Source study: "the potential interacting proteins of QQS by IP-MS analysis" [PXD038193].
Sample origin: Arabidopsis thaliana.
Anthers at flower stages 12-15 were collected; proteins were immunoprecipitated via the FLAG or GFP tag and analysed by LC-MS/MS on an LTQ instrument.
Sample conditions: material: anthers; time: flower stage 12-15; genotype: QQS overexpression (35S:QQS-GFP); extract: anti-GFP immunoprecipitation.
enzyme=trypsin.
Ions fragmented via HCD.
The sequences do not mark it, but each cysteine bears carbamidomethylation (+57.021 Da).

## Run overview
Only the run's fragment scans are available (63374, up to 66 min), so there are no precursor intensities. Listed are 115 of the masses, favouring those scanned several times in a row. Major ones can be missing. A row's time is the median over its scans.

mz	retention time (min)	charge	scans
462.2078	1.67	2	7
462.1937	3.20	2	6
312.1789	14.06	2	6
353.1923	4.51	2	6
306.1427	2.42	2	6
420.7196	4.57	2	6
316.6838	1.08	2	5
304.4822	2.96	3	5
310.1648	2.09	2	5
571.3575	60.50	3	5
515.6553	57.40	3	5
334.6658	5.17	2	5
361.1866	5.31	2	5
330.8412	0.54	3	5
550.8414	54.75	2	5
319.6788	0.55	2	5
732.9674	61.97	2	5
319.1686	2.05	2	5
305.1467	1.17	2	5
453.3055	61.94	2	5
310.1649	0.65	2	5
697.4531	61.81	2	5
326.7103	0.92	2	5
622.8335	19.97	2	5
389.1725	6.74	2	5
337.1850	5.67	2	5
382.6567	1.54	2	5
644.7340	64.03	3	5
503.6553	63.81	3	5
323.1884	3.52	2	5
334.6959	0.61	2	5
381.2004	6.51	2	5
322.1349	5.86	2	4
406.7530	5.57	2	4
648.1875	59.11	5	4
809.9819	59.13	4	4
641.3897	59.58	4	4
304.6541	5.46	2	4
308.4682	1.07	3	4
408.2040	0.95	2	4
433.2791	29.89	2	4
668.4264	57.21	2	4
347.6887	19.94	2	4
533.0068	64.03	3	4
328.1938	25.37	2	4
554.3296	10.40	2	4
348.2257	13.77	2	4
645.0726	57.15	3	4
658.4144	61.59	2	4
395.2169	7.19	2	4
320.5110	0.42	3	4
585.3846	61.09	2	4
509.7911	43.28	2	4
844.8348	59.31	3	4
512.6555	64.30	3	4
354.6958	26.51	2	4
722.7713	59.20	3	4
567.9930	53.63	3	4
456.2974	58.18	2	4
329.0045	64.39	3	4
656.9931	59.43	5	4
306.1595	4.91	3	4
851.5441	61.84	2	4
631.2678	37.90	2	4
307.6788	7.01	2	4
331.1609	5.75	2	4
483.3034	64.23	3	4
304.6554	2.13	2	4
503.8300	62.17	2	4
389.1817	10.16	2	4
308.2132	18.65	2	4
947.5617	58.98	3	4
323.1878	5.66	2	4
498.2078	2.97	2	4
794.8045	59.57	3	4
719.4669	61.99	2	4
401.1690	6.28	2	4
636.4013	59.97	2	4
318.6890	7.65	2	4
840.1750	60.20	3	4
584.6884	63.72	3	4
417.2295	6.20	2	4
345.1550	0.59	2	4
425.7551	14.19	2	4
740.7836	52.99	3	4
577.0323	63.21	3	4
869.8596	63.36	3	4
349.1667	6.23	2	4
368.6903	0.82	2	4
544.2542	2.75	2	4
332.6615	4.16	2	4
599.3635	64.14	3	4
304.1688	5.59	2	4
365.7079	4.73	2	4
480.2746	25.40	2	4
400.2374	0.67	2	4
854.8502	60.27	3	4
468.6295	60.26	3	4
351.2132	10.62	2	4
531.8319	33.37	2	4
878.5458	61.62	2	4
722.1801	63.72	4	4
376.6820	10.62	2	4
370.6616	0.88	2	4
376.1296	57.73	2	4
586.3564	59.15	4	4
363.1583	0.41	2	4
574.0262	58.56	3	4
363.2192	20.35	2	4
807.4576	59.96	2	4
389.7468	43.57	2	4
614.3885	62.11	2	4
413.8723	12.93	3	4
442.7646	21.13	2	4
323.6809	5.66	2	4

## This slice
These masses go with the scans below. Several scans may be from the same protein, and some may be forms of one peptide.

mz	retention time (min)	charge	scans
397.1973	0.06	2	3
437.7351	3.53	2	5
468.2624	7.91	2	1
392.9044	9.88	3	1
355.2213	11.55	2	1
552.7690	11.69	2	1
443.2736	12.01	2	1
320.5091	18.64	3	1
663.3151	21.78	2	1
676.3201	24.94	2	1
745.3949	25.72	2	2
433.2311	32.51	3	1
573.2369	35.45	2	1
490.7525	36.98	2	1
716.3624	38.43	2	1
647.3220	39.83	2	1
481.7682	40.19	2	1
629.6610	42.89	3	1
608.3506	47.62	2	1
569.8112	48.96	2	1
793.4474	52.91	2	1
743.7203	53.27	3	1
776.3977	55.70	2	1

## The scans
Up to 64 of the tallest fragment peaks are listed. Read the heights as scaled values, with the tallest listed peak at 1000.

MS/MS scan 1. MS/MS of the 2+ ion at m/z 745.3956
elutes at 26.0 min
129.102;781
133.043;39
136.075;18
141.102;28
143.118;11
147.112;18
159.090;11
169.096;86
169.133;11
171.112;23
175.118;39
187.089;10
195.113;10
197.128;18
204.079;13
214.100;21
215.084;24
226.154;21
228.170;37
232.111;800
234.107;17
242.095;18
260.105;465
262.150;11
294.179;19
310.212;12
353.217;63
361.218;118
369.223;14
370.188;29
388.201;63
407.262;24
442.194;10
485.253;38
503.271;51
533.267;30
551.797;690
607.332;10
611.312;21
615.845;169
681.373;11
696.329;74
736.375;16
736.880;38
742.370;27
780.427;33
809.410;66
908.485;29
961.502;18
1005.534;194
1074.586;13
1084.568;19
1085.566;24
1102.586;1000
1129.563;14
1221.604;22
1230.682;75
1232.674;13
Interpretation: CVKPPVIYGDVSR, high, 99%
What each peak is: 133.043: a1 | 136.075: Imm-Y | 169.133: internal PV-CO | 175.118: y1 | 195.113: internal PP | 197.128: internal PV | 226.154: internal KP | 228.170: internal VK | 232.111: a2 | 242.095: b2-H2O | 260.105: b2 | 262.150: y2 | 294.179: internal PPV | 310.212: internal PVI | 361.218: y3 | 370.188: b3-H2O | 388.201: b3 | 407.262: internal PPVI | 485.253: b4 | 503.271: y9^2 | 533.267: y5 | 551.797: y10^2 | 607.332: y11-NH3^2 | 615.845: y11^2 | 681.373: b6 | 696.329: y6 | 736.880: parent-NH3^2 | 809.410: y7 | 908.485: y8 | 1005.534: y9 | 1084.568: y10-H2O | 1085.566: y10-NH3 | 1102.586: y10 | 1129.563: b10 | 1230.682: y11

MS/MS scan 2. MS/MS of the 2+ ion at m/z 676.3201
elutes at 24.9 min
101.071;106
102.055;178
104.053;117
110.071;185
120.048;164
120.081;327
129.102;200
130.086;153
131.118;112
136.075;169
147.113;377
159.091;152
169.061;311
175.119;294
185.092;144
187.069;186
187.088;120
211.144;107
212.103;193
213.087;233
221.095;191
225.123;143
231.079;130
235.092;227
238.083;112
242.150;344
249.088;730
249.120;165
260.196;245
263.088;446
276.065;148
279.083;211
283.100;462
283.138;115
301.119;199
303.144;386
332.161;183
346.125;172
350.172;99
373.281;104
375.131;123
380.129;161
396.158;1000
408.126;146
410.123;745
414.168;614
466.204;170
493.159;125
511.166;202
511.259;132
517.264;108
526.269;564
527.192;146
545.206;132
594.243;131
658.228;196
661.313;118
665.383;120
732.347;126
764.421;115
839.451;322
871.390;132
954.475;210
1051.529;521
Interpretation: EGNPDSSYEILK, high, 99%
What each peak is: 102.055: a1 | 129.102: y1-H2O | 130.086: y1-NH3 | 136.075: Imm-Y | 147.113: y1 | 169.061: b2-H2O | 187.069: b2 | 260.196: y2 | 283.100: b3-H2O | 373.281: y3 | 517.264: y9-H2O^2 | 526.269: y9^2 | 665.383: y5 | 839.451: y7 | 954.475: y8 | 1051.529: y9

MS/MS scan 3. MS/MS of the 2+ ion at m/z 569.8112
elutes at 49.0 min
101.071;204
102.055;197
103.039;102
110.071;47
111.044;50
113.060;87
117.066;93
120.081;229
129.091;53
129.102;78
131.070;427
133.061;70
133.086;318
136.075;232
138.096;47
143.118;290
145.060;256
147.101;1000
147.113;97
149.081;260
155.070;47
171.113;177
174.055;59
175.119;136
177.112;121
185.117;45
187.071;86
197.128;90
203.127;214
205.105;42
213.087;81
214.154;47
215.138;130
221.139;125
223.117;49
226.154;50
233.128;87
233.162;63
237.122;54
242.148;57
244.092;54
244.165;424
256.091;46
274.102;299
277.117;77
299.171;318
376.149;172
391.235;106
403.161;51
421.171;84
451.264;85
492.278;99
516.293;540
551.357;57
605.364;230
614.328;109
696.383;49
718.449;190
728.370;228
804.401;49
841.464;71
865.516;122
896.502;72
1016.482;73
Interpretation: SGEFILTFPK, high, 99%
What each peak is: 102.055: Imm-E | 117.066: a2 | 120.081: Imm-F | 129.102: y1-H2O | 145.060: b2 | 147.113: y1 | 226.154: y2-H2O | 244.165: y2 | 256.091: b3-H2O | 274.102: b3 | 391.235: y3 | 403.161: b4-H2O | 421.171: b4 | 492.278: y4 | 605.364: y5 | 718.449: y6 | 865.516: y7

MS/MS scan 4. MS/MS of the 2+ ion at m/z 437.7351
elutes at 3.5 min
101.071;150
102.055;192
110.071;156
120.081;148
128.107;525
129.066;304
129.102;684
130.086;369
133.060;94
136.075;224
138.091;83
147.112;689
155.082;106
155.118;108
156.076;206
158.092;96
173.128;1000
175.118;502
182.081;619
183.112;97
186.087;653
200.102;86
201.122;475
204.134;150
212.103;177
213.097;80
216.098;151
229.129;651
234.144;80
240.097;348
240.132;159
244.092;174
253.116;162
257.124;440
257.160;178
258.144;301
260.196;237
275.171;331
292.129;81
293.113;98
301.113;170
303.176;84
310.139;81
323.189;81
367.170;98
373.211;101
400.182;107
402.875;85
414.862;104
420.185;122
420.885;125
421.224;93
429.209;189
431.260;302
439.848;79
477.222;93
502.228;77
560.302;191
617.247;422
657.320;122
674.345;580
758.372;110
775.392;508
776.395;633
Interpretation: VTNEGVQK, high, 99%
What each peak is: 101.071: Imm-Q | 102.055: Imm-E | 129.102: y1-H2O | 130.086: y1-NH3 | 147.112: y1 | 173.128: a2 | 183.112: b2-H2O | 201.122: b2 | 257.160: y2-H2O | 258.144: y2-NH3 | 275.171: y2 | 301.113: internal NEG | 400.182: internal NEGV | 431.260: y4 | 560.302: y5 | 657.320: y6-NH3 | 674.345: y6 | 758.372: y7-NH3 | 775.392: y7

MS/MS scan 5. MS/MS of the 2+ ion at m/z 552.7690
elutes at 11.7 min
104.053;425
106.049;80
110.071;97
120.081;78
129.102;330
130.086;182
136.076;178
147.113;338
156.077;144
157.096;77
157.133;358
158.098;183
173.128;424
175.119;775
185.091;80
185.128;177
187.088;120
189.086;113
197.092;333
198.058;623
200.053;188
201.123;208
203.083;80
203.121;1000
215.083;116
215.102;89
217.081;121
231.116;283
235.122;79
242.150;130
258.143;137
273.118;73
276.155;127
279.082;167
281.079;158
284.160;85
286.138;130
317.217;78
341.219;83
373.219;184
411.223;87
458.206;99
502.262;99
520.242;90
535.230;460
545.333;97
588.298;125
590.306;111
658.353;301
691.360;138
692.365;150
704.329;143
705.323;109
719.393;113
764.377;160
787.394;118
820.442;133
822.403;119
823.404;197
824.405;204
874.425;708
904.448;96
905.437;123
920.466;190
Interpretation: MVSEGVEPTR, high, 99%
What each peak is: 104.053: Imm-M | 175.119: y1 | 203.121: a2 | 231.116: b2 | 286.138: internal EGV | 373.219: y3 | 502.262: y4 | 658.353: y6 | 787.394: y7 | 874.425: y8

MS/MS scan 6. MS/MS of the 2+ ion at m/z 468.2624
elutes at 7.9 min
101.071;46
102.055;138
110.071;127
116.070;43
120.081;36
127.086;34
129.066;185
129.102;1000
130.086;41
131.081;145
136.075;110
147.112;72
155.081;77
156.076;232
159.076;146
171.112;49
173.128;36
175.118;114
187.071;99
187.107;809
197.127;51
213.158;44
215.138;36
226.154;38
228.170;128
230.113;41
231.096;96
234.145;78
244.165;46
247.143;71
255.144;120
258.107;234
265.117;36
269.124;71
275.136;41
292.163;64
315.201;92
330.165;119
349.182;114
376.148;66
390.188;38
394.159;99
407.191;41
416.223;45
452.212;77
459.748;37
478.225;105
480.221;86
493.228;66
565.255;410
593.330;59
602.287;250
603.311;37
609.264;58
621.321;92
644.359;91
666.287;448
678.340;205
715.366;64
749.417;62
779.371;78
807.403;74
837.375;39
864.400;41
Interpretation: KYTEVKPA, very low, 30%; or anything else, medium, 70%
What each peak is: 102.055: Imm-E | 136.075: Imm-Y | 187.107: y2 | 275.136: b2-NH3 | 292.163: b2 | 315.201: y3 | 459.748: parent-NH3^2 | 593.330: a5 | 603.311: b5-H2O | 621.321: b5 | 644.359: y6 | 749.417: b6

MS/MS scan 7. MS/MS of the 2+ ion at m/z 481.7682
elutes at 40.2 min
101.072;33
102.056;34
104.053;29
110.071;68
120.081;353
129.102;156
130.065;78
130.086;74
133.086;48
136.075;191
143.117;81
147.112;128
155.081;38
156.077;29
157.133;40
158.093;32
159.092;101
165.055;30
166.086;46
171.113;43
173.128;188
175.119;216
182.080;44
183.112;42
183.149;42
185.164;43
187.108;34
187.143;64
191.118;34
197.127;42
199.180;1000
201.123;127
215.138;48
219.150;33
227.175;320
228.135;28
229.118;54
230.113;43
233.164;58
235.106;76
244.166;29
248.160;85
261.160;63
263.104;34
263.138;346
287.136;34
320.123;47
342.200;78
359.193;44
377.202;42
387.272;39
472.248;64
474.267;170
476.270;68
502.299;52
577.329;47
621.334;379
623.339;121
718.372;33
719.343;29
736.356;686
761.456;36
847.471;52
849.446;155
Interpretation: LLDFGLER, high, 99%
What each peak is: 102.056: Imm-E | 120.081: Imm-F | 143.117: internal GL-CO | 158.093: y1-NH3 | 171.113: internal GL | 175.119: y1 | 199.180: a2 | 201.123: internal LD-CO | 227.175: b2 | 229.118: internal LD | 235.106: internal DF-CO | 263.104: internal DF | 287.136: y2-NH3 | 320.123: internal DFG | 342.200: b3 | 474.267: y4 | 621.334: y5 | 736.356: y6 | 849.446: y7

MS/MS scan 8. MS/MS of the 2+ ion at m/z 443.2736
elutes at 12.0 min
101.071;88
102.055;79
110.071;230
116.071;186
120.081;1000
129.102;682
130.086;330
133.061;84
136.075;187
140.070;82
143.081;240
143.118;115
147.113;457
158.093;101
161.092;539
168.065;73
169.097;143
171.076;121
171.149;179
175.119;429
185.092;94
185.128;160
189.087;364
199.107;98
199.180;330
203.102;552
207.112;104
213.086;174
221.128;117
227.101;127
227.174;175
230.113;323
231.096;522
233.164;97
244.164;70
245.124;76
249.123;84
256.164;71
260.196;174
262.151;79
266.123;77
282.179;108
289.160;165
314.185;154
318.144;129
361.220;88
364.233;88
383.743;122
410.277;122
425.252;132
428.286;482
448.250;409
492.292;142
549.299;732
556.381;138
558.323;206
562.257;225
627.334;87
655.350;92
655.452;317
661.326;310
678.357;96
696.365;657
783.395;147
Interpretation: TEVKPALK, high, 99%
What each peak is: 102.055: Imm-E | 129.102: y1-H2O | 130.086: y1-NH3 | 147.113: y1 | 203.102: a2 | 213.086: b2-H2O | 231.096: b2 | 260.196: y2 | 282.179: internal PAL | 383.743: y7-H2O^2 | 410.277: y4-H2O | 428.286: y4 | 556.381: y5 | 655.452: y6

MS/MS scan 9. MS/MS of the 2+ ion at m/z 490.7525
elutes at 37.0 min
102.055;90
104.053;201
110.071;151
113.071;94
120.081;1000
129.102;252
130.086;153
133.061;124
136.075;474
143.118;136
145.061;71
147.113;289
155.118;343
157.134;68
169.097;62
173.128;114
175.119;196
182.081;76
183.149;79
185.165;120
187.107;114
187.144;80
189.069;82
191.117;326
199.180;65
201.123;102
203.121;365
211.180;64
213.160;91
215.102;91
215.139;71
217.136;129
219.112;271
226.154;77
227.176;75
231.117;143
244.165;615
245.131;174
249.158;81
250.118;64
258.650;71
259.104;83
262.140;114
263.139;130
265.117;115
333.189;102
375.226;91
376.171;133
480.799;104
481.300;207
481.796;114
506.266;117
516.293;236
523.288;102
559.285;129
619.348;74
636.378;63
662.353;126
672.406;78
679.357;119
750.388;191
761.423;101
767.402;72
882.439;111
Interpretation: VMMIMIDK, high, 99%
What each peak is: 104.053: Imm-M | 129.102: y1-H2O | 130.086: y1-NH3 | 147.113: y1 | 203.121: a2 | 231.117: b2 | 262.140: y2 | 375.226: y3 | 506.266: y4 | 619.348: y5 | 750.388: y6

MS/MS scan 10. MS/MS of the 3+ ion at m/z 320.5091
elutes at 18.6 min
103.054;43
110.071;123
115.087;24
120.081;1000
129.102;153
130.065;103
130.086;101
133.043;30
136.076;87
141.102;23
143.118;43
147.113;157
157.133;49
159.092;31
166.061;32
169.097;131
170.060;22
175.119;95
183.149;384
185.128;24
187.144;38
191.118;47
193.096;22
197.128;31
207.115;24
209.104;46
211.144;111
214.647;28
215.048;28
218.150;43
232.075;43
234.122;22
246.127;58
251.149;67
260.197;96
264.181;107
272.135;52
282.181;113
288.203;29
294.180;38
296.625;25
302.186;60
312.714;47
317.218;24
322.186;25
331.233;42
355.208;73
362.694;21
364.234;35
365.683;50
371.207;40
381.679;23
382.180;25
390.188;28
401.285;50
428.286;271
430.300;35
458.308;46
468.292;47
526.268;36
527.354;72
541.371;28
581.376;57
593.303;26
Interpretation: FACLIHAK, high, 99%
What each peak is: 110.071: Imm-H | 120.081: Imm-F | 129.102: y1-H2O | 130.086: y1-NH3 | 133.043: Imm-C(cam) | 147.113: y1 | 191.118: a2 | 218.150: y2 | 322.186: internal IHA | 355.208: y3 | 362.694: y6-NH3^2 | 364.234: internal LIH | 371.207: y6^2 | 468.292: y4 | 581.376: y5

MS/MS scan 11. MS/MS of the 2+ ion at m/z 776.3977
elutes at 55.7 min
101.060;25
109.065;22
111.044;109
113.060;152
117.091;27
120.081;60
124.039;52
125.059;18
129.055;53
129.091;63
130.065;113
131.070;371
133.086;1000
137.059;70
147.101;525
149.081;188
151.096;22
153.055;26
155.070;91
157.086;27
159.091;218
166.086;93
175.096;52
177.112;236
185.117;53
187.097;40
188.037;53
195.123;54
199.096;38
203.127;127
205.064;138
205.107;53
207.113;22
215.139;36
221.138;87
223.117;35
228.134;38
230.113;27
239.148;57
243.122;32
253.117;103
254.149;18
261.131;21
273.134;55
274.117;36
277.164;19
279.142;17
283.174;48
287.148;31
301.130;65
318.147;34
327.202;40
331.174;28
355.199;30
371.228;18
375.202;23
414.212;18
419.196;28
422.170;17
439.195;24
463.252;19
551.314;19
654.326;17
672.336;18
Interpretation: GM(ox)LTGPVTILNWSF, medium, 80%; or anything else, very low, 20%
What each peak is: 120.081: Imm-F | 159.091: Imm-W | 166.086: y1 | 205.064: b2 | 253.117: y2 | 254.149: b3-CH4SO | 318.147: b3 | 355.199: b4-CH4SO | 419.196: b4 | 439.195: y3 | 654.326: b7-H2O | 672.336: b7

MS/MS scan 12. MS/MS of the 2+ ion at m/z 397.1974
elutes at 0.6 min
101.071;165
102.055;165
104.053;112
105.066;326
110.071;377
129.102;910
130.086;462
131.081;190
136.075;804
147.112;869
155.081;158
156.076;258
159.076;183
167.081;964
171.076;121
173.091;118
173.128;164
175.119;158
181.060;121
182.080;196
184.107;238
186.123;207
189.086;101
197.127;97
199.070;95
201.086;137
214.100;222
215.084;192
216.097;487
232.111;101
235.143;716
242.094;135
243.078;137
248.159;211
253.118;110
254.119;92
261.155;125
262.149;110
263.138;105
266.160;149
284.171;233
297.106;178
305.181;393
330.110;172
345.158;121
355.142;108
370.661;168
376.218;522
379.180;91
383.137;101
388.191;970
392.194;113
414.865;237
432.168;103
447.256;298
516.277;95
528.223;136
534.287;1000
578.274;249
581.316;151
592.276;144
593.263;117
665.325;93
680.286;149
Interpretation: QMSAAGTK, high, 99%
What each peak is: 101.071: a1 | 104.053: Imm-M | 129.102: y1-H2O | 130.086: y1-NH3 | 147.112: y1 | 232.111: a2 | 242.094: b2-H2O | 243.078: b2-NH3 | 248.159: y2 | 305.181: y3 | 330.110: b3-NH3 | 376.218: y4 | 388.191: parent-H2O^2 | 447.256: y5 | 516.277: y6-H2O | 528.223: b6-H2O | 534.287: y6 | 665.325: y7

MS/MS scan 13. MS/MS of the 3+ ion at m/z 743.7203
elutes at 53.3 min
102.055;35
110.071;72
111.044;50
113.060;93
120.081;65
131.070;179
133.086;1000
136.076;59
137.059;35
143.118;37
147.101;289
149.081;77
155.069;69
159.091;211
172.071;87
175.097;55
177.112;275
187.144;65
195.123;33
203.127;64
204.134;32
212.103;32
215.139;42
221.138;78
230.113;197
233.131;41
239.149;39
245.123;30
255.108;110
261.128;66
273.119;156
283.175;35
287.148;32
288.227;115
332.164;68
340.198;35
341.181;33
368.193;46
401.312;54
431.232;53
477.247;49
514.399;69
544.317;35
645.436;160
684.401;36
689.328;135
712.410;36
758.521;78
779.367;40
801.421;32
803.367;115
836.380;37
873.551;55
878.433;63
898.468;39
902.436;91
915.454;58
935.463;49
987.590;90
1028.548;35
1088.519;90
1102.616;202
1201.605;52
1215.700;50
Interpretation: M(ox)LAVLEQNILWVNPDCGLK, high, 99%
What each peak is: 102.055: Imm-E | 159.091: Imm-W | 233.131: a2 | 261.128: b2 | 332.164: b3 | 431.232: b4 | 477.247: y4 | 544.317: b5 | 689.328: y6 | 801.421: b7 | 803.367: y7 | 902.436: y8 | 915.454: b8 | 1028.548: b9 | 1088.519: y9 | 1201.605: y10

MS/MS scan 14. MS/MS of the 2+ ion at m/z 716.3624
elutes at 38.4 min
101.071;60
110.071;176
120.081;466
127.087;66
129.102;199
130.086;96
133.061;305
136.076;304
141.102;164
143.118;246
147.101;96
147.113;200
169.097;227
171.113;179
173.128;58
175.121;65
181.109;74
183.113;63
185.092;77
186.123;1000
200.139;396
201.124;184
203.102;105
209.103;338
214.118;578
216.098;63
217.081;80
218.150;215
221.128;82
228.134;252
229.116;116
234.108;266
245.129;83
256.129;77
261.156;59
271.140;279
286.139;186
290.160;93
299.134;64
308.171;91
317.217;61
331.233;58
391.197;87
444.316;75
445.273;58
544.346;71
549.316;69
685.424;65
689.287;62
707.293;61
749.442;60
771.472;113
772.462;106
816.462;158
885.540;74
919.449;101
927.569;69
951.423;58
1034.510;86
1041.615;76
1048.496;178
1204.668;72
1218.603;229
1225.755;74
Interpretation: NVGIEDNMDLIAK, high, 99%
What each peak is: 129.102: y1-H2O | 130.086: y1-NH3 | 147.113: y1 | 186.123: a2 | 200.139: y2-H2O | 201.124: y2-NH3 | 214.118: b2 | 218.150: y2 | 271.140: b3 | 331.233: y3 | 444.316: y4 | 919.449: y8 | 1048.496: y9 | 1218.603: y11

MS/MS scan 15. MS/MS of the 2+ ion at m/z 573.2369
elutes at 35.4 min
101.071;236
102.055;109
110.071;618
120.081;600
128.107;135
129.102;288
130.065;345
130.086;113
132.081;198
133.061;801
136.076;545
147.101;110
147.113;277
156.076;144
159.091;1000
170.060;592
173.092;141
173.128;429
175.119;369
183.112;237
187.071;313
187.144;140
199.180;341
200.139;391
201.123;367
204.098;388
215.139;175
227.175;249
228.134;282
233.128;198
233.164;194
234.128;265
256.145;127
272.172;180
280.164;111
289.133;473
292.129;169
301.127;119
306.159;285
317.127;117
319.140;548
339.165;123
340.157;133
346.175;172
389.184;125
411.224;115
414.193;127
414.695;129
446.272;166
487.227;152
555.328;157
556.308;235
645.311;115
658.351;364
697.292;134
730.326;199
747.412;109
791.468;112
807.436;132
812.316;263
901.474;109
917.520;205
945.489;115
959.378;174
Interpretation: WFDTNYHY, medium, 80%; or anything else, very low, 20%
What each peak is: 110.071: Imm-H | 120.081: Imm-F | 136.076: Imm-Y | 159.091: Imm-W | 301.127: y2-H2O | 306.159: a2 | 319.140: y2 | 697.292: y5 | 812.316: y6 | 959.378: y7

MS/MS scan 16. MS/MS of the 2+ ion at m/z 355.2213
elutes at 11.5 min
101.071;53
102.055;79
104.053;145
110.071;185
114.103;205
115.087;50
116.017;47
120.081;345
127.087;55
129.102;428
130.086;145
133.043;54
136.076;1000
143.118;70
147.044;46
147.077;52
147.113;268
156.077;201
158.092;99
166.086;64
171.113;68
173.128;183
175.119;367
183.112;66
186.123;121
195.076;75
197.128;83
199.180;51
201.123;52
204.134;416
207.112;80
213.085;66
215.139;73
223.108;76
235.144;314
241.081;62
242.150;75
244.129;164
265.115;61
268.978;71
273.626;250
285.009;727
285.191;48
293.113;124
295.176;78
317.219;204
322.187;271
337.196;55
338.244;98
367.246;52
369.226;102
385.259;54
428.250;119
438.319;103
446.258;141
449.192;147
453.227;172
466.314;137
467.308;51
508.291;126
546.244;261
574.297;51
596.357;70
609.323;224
Interpretation: LGAVPPR, very low, 25%; or anything else, medium, 75%
What each peak is: 143.118: a2 | 158.092: y1-NH3 | 171.113: b2 | 175.119: y1 | 242.150: b3 | 369.226: y3 | 596.357: y6

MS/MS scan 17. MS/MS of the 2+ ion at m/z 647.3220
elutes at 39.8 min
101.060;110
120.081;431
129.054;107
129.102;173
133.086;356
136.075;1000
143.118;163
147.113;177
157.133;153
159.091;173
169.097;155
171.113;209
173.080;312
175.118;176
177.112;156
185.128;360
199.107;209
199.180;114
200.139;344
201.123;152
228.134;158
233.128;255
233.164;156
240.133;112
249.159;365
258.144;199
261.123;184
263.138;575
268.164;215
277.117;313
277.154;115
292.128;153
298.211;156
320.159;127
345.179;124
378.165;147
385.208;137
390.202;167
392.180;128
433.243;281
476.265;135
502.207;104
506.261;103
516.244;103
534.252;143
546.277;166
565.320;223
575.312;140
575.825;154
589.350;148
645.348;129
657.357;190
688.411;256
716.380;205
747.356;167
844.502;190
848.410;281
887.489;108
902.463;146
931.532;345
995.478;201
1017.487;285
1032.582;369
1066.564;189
Interpretation: YLDWAVHSFR, fairly high, 90%
What each peak is: 120.081: Imm-F | 136.075: Imm-Y | 159.091: Imm-W | 175.118: y1 | 249.159: a2 | 277.154: b2 | 392.180: b3 | 546.277: y4 | 645.348: y5 | 716.380: y6 | 902.463: y7 | 1017.487: y8

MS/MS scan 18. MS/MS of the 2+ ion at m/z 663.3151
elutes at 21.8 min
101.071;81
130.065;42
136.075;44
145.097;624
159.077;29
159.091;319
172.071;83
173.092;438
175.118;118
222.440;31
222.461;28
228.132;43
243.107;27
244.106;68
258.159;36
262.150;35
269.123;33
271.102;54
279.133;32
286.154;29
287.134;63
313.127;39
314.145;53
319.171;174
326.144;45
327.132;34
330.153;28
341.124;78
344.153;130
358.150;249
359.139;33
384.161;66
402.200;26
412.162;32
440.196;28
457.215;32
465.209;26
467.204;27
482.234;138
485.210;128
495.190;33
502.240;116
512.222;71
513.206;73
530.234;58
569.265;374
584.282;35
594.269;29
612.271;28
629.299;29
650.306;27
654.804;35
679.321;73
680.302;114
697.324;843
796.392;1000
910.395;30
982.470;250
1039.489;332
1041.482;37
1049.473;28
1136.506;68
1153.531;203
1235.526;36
Interpretation: TANGWVQSYGSR, high, 99%
What each peak is: 101.071: Imm-Q | 136.075: Imm-Y | 145.097: a2 | 159.091: Imm-W | 172.071: internal NG | 173.092: b2 | 175.118: y1 | 228.132: internal VQ | 243.107: internal ANG | 244.106: internal GW | 258.159: internal WV-CO | 262.150: y2 | 269.123: b3-H2O | 286.154: internal WV | 287.134: b3 | 319.171: y3 | 326.144: b4-H2O | 327.132: b4-NH3 | 344.153: b4 | 358.150: internal NGW | 457.215: internal NGWV | 465.209: y4-NH3 | 482.234: y4 | 502.240: a5 | 512.222: b5-H2O | 513.206: b5-NH3 | 530.234: b5 | 569.265: y5 | 612.271: b6-NH3 | 629.299: b6 | 654.804: parent-NH3^2 | 680.302: y6-NH3 | 697.324: y6 | 796.392: y7 | 982.470: y8 | 1039.489: y9 | 1136.506: y10-NH3 | 1153.531: y10

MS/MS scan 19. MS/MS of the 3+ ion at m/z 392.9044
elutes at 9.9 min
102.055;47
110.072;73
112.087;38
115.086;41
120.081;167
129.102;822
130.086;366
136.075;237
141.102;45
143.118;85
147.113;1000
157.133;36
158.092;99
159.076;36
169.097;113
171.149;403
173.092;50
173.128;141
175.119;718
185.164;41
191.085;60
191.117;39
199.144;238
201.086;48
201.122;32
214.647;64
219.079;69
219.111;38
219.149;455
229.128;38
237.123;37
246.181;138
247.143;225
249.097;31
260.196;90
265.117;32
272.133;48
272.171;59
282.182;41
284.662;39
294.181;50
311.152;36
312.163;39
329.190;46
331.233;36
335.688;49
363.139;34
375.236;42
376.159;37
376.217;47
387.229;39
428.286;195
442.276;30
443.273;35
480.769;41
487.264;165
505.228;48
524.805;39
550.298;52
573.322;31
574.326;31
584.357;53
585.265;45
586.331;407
Relative to scan 8, the neutral mass is about 291.16 Da heavier. The peaks in common include scan 8's y1, y2 and y4.
Interpretation: KYTEVKPALK, high, 99%
What each peak is: 102.055: Imm-E | 129.102: y1-H2O | 130.086: y1-NH3 | 136.075: Imm-Y | 147.113: y1 | 214.647: y4^2 | 260.196: y2 | 282.182: internal PAL | 331.233: y3 | 387.229: parent-NH3^3 | 428.286: y4 | 443.273: y8^2 | 505.228: b4-NH3 | 524.805: y9^2

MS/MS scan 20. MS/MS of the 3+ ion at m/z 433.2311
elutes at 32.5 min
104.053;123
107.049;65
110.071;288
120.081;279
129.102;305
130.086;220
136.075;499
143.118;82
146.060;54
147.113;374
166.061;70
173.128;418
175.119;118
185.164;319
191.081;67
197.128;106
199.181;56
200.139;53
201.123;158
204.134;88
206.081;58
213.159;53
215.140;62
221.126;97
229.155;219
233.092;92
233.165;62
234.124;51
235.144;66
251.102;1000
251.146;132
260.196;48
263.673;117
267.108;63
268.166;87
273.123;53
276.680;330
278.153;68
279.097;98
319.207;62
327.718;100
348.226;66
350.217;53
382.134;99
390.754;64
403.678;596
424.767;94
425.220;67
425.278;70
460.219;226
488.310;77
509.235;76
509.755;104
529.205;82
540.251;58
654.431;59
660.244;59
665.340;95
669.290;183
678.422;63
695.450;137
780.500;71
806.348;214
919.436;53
Interpretation: IHEEMAVDLIK, fairly high, 90%
What each peak is: 104.053: Imm-M | 110.071: Imm-H | 129.102: y1-H2O | 130.086: y1-NH3 | 147.113: y1 | 260.196: y2 | 488.310: y4 | 509.235: b4

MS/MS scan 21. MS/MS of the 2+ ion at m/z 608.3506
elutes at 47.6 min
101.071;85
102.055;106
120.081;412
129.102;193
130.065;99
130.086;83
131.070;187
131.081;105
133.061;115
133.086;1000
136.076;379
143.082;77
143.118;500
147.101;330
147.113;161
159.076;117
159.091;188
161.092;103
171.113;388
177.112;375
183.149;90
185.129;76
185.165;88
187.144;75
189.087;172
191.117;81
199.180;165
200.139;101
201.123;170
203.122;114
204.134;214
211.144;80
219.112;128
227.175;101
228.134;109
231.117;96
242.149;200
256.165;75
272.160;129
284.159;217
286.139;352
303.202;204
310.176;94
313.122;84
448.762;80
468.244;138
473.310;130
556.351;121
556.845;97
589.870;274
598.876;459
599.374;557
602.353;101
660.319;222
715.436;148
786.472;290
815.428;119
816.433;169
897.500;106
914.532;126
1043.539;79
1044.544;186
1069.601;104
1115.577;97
Interpretation: STLQALEGIVGK, high, 99%
What each peak is: 101.071: Imm-Q | 102.055: Imm-E | 129.102: y1-H2O | 130.086: y1-NH3 | 147.113: y1 | 161.092: a2 | 189.087: b2 | 204.134: y2 | 284.159: b3-H2O | 303.202: y3 | 448.762: y9-H2O^2 | 473.310: y5 | 602.353: y6 | 715.436: y7 | 786.472: y8 | 897.500: y9-NH3 | 914.532: y9 | 1069.601: b11

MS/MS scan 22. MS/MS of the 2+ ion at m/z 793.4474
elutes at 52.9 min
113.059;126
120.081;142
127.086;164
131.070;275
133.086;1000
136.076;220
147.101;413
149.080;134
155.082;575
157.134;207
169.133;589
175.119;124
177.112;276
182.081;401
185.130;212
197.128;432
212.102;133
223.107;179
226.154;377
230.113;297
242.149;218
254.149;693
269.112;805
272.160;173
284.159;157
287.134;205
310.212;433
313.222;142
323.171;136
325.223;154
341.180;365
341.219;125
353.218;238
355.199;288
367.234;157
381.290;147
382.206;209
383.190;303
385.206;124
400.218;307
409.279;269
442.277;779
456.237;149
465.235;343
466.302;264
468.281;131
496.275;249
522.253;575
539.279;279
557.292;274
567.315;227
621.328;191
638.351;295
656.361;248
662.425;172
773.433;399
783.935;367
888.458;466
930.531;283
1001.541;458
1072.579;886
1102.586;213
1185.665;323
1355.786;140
Interpretation: ALGVDTVPVLVGPVSY, high, 99%
What each peak is: 136.076: Imm-Y | 157.134: a2 | 182.081: y1 | 185.130: b2 | 242.149: b3 | 254.149: internal VGP | 269.112: y2 | 284.159: internal PVS | 310.212: internal PVL | 313.222: a4 | 341.180: internal GPVS | 341.219: b4 | 353.218: internal VGPV | 367.234: internal LVGP | 385.206: internal LGVD | 409.279: internal VPVL | 465.235: y4 | 466.302: internal PVLVG | 522.253: y5 | 539.279: b6-H2O | 557.292: b6 | 621.328: y6 | 638.351: b7-H2O | 656.361: b7 | 930.531: y9

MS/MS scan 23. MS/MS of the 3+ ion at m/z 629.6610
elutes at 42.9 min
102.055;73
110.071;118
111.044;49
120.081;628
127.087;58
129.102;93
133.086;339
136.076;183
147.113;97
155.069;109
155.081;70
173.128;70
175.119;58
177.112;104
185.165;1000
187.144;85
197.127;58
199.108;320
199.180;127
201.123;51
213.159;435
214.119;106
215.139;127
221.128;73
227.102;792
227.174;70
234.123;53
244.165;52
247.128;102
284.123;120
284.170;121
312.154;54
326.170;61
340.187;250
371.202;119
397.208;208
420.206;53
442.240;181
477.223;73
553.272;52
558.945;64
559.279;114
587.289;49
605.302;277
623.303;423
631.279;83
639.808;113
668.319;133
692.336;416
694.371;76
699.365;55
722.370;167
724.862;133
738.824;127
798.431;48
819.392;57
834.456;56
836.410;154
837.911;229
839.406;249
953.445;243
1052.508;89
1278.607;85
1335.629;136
Interpretation: IVPELGPEVNFSYASHK, high, 99%
What each peak is: 102.055: Imm-E | 110.071: Imm-H | 120.081: Imm-F | 127.087: internal GP-CO | 129.102: y1-H2O | 136.076: Imm-Y | 147.113: y1 | 155.081: internal GP | 185.165: a2 | 197.127: internal VP | 199.108: internal PE-CO | 213.159: b2 | 214.119: internal VN | 227.102: internal PE | 284.123: internal GPE | 284.170: y2 | 326.170: internal VPE | 340.187: internal PEL | 371.202: y3 | 397.208: internal PELG | 420.206: y7^2 | 442.240: y4 | 477.223: y8^2 | 558.945: y15^3 | 559.279: y15^3 M+1 | 587.289: y5-H2O | 605.302: y5 | 623.303: internal PELGPE | 639.808: y11^2 | 668.319: y12^2 | 692.336: y6 | 724.862: y13^2 | 837.911: y15^2 | 839.406: y7 | 953.445: y8 | 1052.508: y9 | 1278.607: y11 | 1335.629: y12

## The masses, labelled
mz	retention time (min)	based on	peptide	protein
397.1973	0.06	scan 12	QMSAAGTK	MS1
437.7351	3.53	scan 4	VTNEGVQK	MS1
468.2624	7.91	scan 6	KYTEVKPA (only a guess)	MS1 (or a close relative), if the peptide is right
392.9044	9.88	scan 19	KYTEVKPALK	MS1 (or a close relative)
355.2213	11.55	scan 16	LGAVPPR (only a guess)	MS1, if the peptide is right
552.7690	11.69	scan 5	MVSEGVEPTR	At2g37230
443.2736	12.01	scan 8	TEVKPALK	MS1 (or a close relative)
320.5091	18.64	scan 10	FACLIHAK	JMJ14
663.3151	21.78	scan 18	TANGWVQSYGSR	MS1 (or a close relative)
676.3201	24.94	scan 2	EGNPDSSYEILK	At2g37230
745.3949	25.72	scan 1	CVKPPVIYGDVSR	MS1 (or a close relative)
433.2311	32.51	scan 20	IHEEMAVDLIK	SMT3
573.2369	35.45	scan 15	WFDTNYHY (uncertain)	MS1 (or a close relative), if the peptide is right
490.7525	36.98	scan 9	VMMIMIDK	At2g37230
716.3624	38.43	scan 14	NVGIEDNMDLIAK	At2g37230
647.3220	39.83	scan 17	YLDWAVHSFR	MS1 (or a close relative)
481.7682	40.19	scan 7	LLDFGLER	At2g37230
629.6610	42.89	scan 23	IVPELGPEVNFSYASHK	MS1
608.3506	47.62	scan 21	STLQALEGIVGK	MS1
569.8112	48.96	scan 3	SGEFILTFPK	JMJ14
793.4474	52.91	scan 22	ALGVDTVPVLVGPVSY	MS1
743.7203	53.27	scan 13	M(ox)LAVLEQNILWVNPDCGLK	MS1 (or a close relative)
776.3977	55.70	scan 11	GM(ox)LTGPVTILNWSF (uncertain)	MS1 (or a close relative), if the peptide is right

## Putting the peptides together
- Scans 1, 4, 8, 12, 13, 17, 18, 19, 21, 22 and 23: 11 peptides of 5-methyltetrahydropteroyltriglutamate--homocysteine methyltransferase 1 (MS1, O50008). These scans cover residues 48-55, 120-136, 146-161, 308-319, 393-400, 510-534, 623-632, 718-736 and 739-748 of its 765 residues. 6 of the peptides could also come from a close relative. Scans 6, 11, 15 and 16 may belong here too.
- Scans 2, 5, 7, 9 and 14: 5 peptides of Large ribosomal subunit protein mL102 (rPPR5) (At2g37230, Q9ZUU3). These scans cover residues 246-255, 521-532, 600-620 and 669-676 of its 757 residues.
- Scans 3 and 10: 2 peptides of Lysine-specific demethylase JMJ14 (JMJ14, Q8GUI6). These scans cover residues 385-394 and 540-547 of its 954 residues.